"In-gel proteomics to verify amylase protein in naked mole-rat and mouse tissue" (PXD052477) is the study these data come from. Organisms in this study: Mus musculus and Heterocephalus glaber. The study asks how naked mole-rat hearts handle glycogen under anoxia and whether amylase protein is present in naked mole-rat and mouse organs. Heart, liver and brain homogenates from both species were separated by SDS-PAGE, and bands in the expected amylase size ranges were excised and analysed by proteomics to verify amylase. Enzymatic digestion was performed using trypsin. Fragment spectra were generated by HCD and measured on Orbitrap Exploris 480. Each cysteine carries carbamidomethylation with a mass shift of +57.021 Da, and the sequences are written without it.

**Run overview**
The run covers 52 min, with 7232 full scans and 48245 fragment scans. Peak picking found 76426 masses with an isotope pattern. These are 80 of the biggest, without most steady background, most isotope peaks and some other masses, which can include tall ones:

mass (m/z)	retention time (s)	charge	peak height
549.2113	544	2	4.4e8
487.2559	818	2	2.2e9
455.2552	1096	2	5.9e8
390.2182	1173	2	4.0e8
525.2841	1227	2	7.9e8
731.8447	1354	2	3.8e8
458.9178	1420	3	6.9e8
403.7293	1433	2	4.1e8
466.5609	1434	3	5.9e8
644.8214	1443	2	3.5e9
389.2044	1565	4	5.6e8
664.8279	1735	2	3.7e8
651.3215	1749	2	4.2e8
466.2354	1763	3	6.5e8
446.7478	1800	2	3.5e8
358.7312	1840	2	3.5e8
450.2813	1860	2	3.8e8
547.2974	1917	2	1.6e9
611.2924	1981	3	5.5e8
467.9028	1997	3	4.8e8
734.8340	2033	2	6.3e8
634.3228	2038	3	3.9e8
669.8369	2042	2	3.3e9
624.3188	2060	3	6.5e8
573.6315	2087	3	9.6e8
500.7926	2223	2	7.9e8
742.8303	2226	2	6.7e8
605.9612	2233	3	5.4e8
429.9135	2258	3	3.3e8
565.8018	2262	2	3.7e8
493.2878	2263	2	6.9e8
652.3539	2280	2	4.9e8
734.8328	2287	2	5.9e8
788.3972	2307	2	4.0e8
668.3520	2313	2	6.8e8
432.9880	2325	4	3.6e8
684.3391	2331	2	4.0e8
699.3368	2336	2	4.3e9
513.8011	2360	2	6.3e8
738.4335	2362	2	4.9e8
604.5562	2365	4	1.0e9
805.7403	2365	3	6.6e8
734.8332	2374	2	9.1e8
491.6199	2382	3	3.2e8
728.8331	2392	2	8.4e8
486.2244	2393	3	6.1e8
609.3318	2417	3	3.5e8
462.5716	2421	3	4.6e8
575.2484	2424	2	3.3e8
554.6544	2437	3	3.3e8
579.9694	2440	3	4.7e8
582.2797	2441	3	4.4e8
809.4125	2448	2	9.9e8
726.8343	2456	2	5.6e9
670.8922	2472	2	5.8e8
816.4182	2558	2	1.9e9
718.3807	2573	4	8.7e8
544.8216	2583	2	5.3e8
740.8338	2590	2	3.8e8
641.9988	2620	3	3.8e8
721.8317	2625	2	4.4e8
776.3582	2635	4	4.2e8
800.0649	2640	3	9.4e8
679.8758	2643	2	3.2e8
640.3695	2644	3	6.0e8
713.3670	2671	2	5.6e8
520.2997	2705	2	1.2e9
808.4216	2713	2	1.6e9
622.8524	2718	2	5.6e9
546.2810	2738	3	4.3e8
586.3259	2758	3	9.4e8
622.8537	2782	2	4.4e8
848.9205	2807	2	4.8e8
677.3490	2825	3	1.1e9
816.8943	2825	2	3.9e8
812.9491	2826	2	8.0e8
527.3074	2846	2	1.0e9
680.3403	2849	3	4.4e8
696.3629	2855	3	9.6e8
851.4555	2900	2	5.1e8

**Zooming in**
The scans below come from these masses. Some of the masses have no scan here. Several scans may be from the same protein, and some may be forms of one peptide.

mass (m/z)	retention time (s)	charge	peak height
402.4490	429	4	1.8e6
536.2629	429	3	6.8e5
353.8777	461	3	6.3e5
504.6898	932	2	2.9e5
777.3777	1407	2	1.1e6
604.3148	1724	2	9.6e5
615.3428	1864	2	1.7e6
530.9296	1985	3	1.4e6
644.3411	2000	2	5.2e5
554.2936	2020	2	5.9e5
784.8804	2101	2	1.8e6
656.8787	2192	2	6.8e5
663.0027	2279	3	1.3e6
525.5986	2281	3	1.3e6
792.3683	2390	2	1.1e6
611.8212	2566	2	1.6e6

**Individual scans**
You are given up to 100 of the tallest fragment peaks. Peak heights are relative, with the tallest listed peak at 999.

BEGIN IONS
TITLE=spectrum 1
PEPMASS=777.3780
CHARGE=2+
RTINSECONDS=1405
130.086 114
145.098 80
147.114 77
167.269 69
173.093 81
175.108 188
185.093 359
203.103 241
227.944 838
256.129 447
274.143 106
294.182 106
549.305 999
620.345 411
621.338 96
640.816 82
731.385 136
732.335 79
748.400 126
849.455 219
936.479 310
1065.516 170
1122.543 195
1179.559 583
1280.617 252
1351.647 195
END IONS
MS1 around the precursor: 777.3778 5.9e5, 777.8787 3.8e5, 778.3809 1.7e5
Best candidate: TTATGGESTQAPSAFK (99%)
Ions assigned:
y5: 549.305
y12: 1179.559
b3-H2O: 256.129
y6: 620.345
b2-H2O: 185.093
y9: 936.479
y13: 1280.617
b2: 203.103
y8: 849.455
y14: 1351.647
y11: 1122.543
a2: 175.108
y10: 1065.516
y7-NH3: 731.385
y7: 748.400
y1-NH3: 130.086
y2: 294.182
b3: 274.143
y13²⁺: 640.816
int. TA: 173.093
int. TA-CO: 145.098
y1: 147.114

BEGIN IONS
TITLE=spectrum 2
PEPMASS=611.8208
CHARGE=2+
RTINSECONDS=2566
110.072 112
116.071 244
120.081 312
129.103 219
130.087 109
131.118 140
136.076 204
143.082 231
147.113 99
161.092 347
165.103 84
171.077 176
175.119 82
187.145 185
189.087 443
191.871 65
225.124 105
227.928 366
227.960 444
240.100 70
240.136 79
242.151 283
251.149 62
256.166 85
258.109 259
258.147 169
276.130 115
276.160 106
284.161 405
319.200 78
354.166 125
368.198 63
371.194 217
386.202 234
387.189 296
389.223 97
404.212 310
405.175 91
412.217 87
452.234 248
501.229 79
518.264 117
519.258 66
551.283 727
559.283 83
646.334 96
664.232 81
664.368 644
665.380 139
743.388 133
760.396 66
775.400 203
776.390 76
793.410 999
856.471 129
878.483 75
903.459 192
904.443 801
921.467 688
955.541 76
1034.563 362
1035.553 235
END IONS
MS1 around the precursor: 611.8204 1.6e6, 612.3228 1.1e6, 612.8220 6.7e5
Best candidate: STLQELFQEK (99%)
Ions assigned:
y6: 793.410
y7-NH3: 904.443
y4: 551.283
y7: 921.467
y5: 664.368
b2: 189.087
b3-H2O: 284.161
y8: 1034.563
a2: 161.092
imm(F): 120.081
y3: 404.212
y3-NH3: 387.189
int. LQ: 242.151
int. QE: 258.109
y7-H2O²⁺: 452.234
y3-H2O: 386.202
y1-H2O: 129.103
int. LQE: 371.194
y6-H2O: 775.400
y7-H2O: 903.459
b2-H2O: 171.077
y2-H2O: 258.147
int. QELF: 518.264
y1-NH3: 130.087
y2: 276.160
y1: 147.113
int. FQE: 405.175
b4-H2O: 412.217
y6-NH3: 776.390
int. QE-H2O: 240.100

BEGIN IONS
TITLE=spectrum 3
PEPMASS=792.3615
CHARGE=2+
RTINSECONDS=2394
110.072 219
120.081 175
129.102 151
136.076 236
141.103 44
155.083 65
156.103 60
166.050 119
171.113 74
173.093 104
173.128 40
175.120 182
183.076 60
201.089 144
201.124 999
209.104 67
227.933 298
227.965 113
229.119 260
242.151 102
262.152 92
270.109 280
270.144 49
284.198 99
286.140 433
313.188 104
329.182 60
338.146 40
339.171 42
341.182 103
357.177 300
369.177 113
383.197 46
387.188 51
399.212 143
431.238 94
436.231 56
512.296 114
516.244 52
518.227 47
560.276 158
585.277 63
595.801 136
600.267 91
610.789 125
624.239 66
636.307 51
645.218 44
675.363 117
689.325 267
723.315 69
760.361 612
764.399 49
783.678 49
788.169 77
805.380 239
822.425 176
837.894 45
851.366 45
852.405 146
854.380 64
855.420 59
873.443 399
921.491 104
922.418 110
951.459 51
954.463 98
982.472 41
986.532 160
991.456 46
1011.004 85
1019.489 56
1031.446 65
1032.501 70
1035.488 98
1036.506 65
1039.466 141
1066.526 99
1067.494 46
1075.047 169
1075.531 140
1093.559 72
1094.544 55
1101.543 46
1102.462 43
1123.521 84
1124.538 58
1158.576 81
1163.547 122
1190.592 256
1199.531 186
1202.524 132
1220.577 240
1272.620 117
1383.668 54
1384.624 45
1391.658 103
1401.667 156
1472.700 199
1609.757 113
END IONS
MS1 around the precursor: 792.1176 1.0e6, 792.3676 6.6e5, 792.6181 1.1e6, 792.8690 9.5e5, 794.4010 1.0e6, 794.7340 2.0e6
Best candidate: EAYPGDEFYLHSR (75%) or something unlisted (25%)
Ions assigned:
y10: 1220.577
imm(Y): 136.076
imm(H): 110.072
y1: 175.120
y6: 822.425
imm(F): 120.081
b2: 201.089
y3: 399.212
y10²⁺: 610.789
y5: 675.363
y4: 512.296
a2: 173.093
y2: 262.152
y9: 1123.521
b2-H2O: 183.076
y7: 951.459
b5: 518.227

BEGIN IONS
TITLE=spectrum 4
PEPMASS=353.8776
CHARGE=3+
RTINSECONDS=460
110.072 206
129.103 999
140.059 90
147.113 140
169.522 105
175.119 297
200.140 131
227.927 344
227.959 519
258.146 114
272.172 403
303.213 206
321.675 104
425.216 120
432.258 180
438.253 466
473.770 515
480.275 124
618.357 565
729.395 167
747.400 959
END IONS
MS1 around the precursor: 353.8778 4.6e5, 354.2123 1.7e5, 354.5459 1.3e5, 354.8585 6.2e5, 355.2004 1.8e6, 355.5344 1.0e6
Best candidate: IAKESVEKR (99%)
Ions assigned:
y6: 747.400
y5: 618.357
y8²⁺: 473.770
y7²⁺: 438.253
y1: 175.119
y2: 303.213
y3: 432.258
y6-H2O: 729.395
int. AK: 200.140
int. KE: 258.146

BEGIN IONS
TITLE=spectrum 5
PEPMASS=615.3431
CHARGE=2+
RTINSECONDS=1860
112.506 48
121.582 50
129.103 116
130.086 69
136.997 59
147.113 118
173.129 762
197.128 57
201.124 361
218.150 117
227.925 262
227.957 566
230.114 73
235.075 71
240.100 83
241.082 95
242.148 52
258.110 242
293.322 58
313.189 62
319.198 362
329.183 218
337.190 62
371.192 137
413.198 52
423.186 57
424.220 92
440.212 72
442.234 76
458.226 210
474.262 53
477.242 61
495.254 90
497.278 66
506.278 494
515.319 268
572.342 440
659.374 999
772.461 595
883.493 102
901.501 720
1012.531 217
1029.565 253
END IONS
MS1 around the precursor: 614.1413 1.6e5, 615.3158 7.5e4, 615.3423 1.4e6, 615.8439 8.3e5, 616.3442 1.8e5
Best candidate: SLQEISGPVTAK (99%)
Ions assigned:
y7: 659.374
a2: 173.129
y9: 901.501
y8: 772.461
y10-H2O²⁺: 506.278
y6: 572.342
y3: 319.198
b2: 201.124
y5: 515.319
y10: 1029.565
int. QE: 258.110
b3: 329.183
b10: 1012.531
b4: 458.226
int. LQE: 371.192
y1: 147.113
y2: 218.150
y1-H2O: 129.103
y9-H2O: 883.493
int. QE-H2O: 240.100
int. QE-CO: 230.114
b4-H2O: 440.212
y1-NH3: 130.086
int. PV: 197.128
int. LQ: 242.148

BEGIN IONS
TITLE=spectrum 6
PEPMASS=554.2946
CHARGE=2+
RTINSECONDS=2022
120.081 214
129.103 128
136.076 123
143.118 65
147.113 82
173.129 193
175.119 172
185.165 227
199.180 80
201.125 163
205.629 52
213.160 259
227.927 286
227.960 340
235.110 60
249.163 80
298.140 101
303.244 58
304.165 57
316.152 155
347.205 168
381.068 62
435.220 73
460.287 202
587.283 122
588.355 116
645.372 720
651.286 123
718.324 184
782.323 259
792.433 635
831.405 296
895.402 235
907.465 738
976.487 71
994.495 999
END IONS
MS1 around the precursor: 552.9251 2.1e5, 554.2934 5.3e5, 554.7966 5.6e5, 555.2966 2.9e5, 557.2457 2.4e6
Best candidate: ISDFGQITAR (99%)
Ions assigned:
y9: 994.495
y8: 907.465
y6: 645.372
y7: 792.433
imm(F): 120.081
y4: 460.287
a2: 173.129
y1: 175.119
y3: 347.205
b2: 201.125
b3: 316.152
y5: 588.355
b3-H2O: 298.140
y9-H2O: 976.487

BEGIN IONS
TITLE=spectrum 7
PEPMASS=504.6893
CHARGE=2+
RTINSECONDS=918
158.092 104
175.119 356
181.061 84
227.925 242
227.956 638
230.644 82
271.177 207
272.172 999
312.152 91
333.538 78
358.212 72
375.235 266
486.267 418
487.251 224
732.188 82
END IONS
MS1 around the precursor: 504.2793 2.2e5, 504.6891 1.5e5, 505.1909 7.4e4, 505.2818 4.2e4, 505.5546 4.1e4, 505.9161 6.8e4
Best candidate: no peptide assigned

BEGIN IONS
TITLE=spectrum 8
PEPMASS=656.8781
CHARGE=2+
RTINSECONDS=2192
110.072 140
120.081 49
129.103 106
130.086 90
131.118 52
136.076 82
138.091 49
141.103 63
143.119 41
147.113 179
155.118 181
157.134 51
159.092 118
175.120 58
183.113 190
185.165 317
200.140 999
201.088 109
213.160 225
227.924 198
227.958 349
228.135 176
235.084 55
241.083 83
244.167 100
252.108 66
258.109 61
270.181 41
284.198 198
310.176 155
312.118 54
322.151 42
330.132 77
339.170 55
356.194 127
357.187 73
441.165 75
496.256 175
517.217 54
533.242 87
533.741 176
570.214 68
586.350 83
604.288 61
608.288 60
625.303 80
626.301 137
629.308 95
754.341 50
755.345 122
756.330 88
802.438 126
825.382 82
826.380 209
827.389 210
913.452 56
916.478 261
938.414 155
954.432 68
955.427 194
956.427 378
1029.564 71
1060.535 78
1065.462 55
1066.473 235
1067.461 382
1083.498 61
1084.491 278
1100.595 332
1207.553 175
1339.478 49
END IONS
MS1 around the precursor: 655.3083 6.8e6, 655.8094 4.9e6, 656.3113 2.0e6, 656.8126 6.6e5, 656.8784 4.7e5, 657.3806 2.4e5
Best candidate: IVAINSELTQPK (99%)
Ions assigned:
y10: 1100.595
a2: 185.165
y8: 916.478
b2: 213.160
b3: 284.198
y1: 147.113
y7: 802.438
y1-H2O: 129.103
y2: 244.167
y1-NH3: 130.086
y5: 586.350
y9: 1029.564
Looks chimeric with: NLQEAEEWYK/2 at m/z 655.31, with b2 228.135, y2 310.176, b3 356.194, y3 496.256, y4 625.303, y5 754.341, y6 825.382

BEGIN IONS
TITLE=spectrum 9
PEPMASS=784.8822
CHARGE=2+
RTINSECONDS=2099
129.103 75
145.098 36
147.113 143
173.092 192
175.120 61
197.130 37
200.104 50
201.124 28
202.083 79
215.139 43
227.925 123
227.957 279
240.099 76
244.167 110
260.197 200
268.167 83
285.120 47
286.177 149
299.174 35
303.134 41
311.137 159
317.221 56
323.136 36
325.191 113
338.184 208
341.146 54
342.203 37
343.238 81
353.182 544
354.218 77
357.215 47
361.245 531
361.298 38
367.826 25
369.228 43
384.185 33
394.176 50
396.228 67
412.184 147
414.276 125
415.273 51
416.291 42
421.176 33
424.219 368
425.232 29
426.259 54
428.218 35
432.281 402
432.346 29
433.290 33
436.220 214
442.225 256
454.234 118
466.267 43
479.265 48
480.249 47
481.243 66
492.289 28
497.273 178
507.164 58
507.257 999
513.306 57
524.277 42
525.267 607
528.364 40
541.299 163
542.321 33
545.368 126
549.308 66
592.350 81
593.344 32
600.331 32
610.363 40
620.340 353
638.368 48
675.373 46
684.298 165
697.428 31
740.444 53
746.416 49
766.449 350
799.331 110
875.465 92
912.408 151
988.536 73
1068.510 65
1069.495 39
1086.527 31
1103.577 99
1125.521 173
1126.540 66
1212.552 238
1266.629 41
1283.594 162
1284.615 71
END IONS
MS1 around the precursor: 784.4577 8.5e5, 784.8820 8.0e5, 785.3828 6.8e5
Best candidate: TALASGGVLDSSGDYR (99%)
Ions assigned:
y12: 1212.552
y2: 338.184
b2: 173.092
y11: 1125.521
y6: 684.298
y13: 1283.594
y8: 912.408
b3: 286.177
y7: 799.331
b3-H2O: 268.167
y10: 1068.510
y1: 175.120
b4: 357.215
a2: 145.098

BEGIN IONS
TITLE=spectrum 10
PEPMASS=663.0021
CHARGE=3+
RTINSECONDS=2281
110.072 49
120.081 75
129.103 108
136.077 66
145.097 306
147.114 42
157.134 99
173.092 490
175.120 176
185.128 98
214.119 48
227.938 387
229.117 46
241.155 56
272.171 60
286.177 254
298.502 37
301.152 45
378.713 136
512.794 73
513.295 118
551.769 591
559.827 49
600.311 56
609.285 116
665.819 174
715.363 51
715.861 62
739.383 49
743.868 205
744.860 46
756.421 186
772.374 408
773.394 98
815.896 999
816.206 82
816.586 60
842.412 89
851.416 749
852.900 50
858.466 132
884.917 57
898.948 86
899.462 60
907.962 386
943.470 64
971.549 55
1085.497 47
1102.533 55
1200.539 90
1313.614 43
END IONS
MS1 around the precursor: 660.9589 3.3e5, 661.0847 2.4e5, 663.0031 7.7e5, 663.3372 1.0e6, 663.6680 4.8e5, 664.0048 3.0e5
Against scan 9, the neutral mass is about 418.23 Da heavier. Recurring here: that scan's b2, b3 and y1. Shifted by that mass: that scan's y2 to 756.421 (y5 here), y6 to 1102.533 (y9 here).
Best candidate: TALASGGVLDSSGDYRVYR (99%)
Ions assigned:
y15²⁺: 815.896
y16²⁺: 851.416
y9²⁺: 551.769
b2: 173.092
y14²⁺: 772.374
y17²⁺: 907.962
a2: 145.097
b3: 286.177
y13²⁺: 743.868
y5: 756.421
y1: 175.120
y11²⁺: 665.819
y5²⁺: 378.713
y10²⁺: 609.285
int. AL-CO: 157.134
int. AL: 185.128
y10-NH3: 1200.539
y16-H2O²⁺: 842.412
y17-H2O²⁺: 898.948
imm(Y): 136.077
y18²⁺: 943.470
y12²⁺ isotope: 715.861
y9: 1102.533
y12²⁺: 715.363
y5-NH3: 739.383
int. GGV: 214.119
y9-NH3: 1085.497
int. LD: 229.117
int. SGGV: 301.152
y11-NH3: 1313.614

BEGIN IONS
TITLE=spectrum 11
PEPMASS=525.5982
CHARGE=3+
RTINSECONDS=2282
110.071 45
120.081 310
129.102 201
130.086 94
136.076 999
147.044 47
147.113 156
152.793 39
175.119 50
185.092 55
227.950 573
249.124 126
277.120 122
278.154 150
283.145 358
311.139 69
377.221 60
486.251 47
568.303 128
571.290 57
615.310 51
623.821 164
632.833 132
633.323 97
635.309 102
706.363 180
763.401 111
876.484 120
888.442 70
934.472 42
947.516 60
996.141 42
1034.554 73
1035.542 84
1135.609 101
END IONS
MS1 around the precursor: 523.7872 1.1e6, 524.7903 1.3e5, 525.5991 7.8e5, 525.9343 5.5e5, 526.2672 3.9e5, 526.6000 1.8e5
Best candidate: YFETSALKEEVMK (99%)
Ions assigned:
imm(Y): 136.076
a2: 283.145
imm(F): 120.081
y1-H2O: 129.102
y12²⁺: 706.363
y11-H2O²⁺: 623.821
y1: 147.113
y2: 278.154
y11²⁺: 632.833
y10²⁺: 568.303
int. FE-CO: 249.124
int. FE: 277.120
y7: 876.484
y6: 763.401
y5: 635.309
y10: 1135.609
y1-NH3: 130.086
y9: 1034.554
b2: 311.139
y3: 377.221
y8: 947.516

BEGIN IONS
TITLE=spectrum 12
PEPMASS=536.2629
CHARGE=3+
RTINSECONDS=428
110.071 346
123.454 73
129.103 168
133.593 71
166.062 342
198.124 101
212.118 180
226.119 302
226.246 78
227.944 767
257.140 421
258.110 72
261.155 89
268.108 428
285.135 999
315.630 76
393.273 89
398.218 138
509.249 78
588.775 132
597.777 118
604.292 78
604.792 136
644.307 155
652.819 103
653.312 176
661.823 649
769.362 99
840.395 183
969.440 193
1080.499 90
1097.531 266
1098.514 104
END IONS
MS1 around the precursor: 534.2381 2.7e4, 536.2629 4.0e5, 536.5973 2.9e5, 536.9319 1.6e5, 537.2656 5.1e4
Best candidate: FHPQKEAENQHNK (99%)
Ions assigned:
b2: 285.135
y11²⁺: 661.823
a2: 257.140
imm(H): 110.071
int. PQ: 226.119
y9: 1097.531
y8: 969.440
y7: 840.395
y11-NH3²⁺: 653.312
y1-H2O: 129.103
y3: 398.218
y10-NH3²⁺: 604.792
y11-H2O²⁺: 652.819
int. PQ-CO: 198.124
y6: 769.362
y9-NH3: 1080.499
y2: 261.155
y10-H2O²⁺: 604.292
y4-NH3: 509.249

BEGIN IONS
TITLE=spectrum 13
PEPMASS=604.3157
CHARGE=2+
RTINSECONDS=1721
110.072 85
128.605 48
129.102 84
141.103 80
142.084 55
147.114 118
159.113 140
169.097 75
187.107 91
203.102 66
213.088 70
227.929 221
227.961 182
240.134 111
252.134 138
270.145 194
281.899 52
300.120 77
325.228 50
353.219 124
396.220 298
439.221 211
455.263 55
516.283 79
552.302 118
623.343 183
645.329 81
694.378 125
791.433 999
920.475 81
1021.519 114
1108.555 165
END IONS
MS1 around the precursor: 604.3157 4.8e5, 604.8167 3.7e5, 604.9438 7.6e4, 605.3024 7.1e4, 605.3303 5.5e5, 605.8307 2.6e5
Best candidate: VSTEPAALYEK (99%)
Ions assigned:
y7: 791.433
y7²⁺: 396.220
y3: 439.221
b3-H2O: 270.145
y5: 623.343
y10: 1108.555
a2: 159.113
y6: 694.378
int. PAAL: 353.219
y4: 552.302
y1: 147.114
y9: 1021.519
int. PAA: 240.134
b2: 187.107
y1-H2O: 129.102
int. PAALYE: 645.329
y8: 920.475
int. PAALY: 516.283
b2-H2O: 169.097

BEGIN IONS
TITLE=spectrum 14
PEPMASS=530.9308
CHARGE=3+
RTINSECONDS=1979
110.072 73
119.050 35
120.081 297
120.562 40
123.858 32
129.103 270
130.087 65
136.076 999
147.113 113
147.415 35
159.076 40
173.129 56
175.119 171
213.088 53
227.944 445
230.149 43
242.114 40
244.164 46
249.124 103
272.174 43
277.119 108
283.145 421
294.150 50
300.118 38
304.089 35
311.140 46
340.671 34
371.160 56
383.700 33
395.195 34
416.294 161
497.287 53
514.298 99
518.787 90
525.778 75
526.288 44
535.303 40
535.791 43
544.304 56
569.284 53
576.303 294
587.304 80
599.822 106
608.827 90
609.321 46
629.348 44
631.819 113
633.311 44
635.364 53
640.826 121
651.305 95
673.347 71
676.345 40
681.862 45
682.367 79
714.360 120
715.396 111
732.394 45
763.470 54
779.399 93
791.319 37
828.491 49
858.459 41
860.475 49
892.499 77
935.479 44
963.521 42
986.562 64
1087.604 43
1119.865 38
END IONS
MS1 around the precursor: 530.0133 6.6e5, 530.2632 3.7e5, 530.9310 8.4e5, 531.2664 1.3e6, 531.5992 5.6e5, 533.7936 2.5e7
Compared with scan 11, this peptide measures about 16.00 Da heavier. Recurring here: scan 11's b2 and y1. Shifted by that mass, divided by the ion's charge: that scan's y2 to 294.150, y5 to 651.305, y6 to 779.399, y8 to 963.521, y10²⁺ to 576.303.
Best candidate: YFETSALKEEVM(ox)K (99%)
Ions assigned:
imm(Y): 136.076
a2: 283.145
imm(F): 120.081
y10²⁺: 576.303
y1-H2O: 129.103
y11²⁺: 640.826
y12²⁺: 714.360
y11-H2O²⁺: 631.819
y1: 147.113
y6-CH4SO: 715.396
y2-NH3: 277.119
y5: 651.305
y6: 779.399
y11-CH4SO²⁺: 608.827
y5-CH4SO: 587.304
y9²⁺: 525.778
y1-NH3: 130.087
y9-CH4SO: 986.562
y10-CH4SO²⁺: 544.304
y2: 294.150
y7-CH4SO: 828.491
b2: 311.140
y2-CH4SO: 230.149
y10-CH4SO: 1087.604
y8: 963.521
int. SA: 159.076

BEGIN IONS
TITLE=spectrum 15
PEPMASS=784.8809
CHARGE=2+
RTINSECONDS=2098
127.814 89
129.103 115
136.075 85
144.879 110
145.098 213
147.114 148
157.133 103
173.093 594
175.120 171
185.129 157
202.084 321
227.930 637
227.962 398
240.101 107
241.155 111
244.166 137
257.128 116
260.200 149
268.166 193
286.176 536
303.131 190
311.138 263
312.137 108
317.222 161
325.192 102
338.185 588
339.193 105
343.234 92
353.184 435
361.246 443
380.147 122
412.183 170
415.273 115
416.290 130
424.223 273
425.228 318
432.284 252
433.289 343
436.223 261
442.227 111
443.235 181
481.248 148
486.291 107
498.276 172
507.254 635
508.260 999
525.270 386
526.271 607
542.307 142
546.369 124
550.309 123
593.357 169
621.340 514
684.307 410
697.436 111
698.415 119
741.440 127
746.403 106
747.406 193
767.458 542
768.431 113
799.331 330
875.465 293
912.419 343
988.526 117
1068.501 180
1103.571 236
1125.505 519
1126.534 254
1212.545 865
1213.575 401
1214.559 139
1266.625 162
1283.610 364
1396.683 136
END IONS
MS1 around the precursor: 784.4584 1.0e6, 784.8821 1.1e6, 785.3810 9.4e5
The same precursor as scan 9 and at about the same time. The peaks in common include that scan's y2, y6, y7, y8, y10, y11, y12 and y13.
Best candidate: TALASGGVLDSSGDYR (99%)
Ions assigned:
y12: 1212.545
b2: 173.093
y2: 338.185
b3: 286.176
y11: 1125.505
y6: 684.307
b14-H2O: 1213.575
y13: 1283.610
y8: 912.419
y7: 799.331
int. SGG: 202.084
a2: 145.098
b3-H2O: 268.166
y10: 1068.501
y1: 175.120
y14: 1396.683
imm(Y): 136.075

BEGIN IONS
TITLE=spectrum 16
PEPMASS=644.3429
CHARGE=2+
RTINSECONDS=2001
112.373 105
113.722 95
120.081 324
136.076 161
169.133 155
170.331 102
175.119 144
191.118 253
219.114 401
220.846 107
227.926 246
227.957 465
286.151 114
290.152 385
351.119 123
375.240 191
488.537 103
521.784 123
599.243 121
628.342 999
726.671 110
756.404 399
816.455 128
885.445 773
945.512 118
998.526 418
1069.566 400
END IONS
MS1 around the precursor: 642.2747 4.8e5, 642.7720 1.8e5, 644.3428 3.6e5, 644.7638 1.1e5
Best candidate: FAALEQPEVQR (99%)
Ions assigned:
y5: 628.342
y7: 885.445
y8: 998.526
b2: 219.114
y9: 1069.566
y6: 756.404
b3: 290.152
imm(F): 120.081
a2: 191.118
y1: 175.119
y2-NH3: 286.151

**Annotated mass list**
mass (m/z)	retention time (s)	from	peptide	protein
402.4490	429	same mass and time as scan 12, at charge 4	FHPQKEAENQHNK	B4gat1
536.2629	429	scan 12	FHPQKEAENQHNK	B4gat1
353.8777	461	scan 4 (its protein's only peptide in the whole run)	IAKESVEKR	PXK (rests on one peptide)
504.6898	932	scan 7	unknown	-
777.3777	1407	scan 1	TTATGGESTQAPSAFK	Microtubule-associated protein (G5AL24)
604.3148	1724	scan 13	VSTEPAALYEK	Microtubule-associated protein (G5AL24)
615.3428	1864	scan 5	SLQEISGPVTAK	Microtubule-associated protein (G5AL24)
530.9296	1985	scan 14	YFETSALKEEVM(ox)K	Microtubule-associated protein (G5AL24)
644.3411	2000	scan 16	FAALEQPEVQR	Microtubule-associated protein (G5AL24)
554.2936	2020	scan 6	ISDFGQITAR	Microtubule-associated protein (G5AL24)
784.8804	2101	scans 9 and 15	TALASGGVLDSSGDYR	B4gat1
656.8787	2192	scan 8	IVAINSELTQPK	FAR1
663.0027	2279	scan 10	TALASGGVLDSSGDYRVYR	B4gat1
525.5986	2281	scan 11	YFETSALKEEVMK	Microtubule-associated protein (G5AL24)
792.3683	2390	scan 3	EAYPGDEFYLHSR (uncertain)	-
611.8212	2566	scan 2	STLQELFQEK	Microtubule-associated protein (G5AL24)

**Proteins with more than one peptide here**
- Scans 1, 2, 5, 6, 11, 13, 14 and 16: 7 peptides of Microtubule-associated protein (GW7_13401, G5AL24, Heterocephalus glaber). These scans cover residues 352-363, 509-529, 562-574, 1035-1044, 1296-1306 and 1488-1503 of its 1809 residues.
- Scans 9, 10, 12 and 15: 3 peptides of Beta-1,4-glucuronyltransferase 1 (B4gat1, G5BWX8, Heterocephalus glaber). These scans cover residues 65-83 and 382-394 of its 415 residues.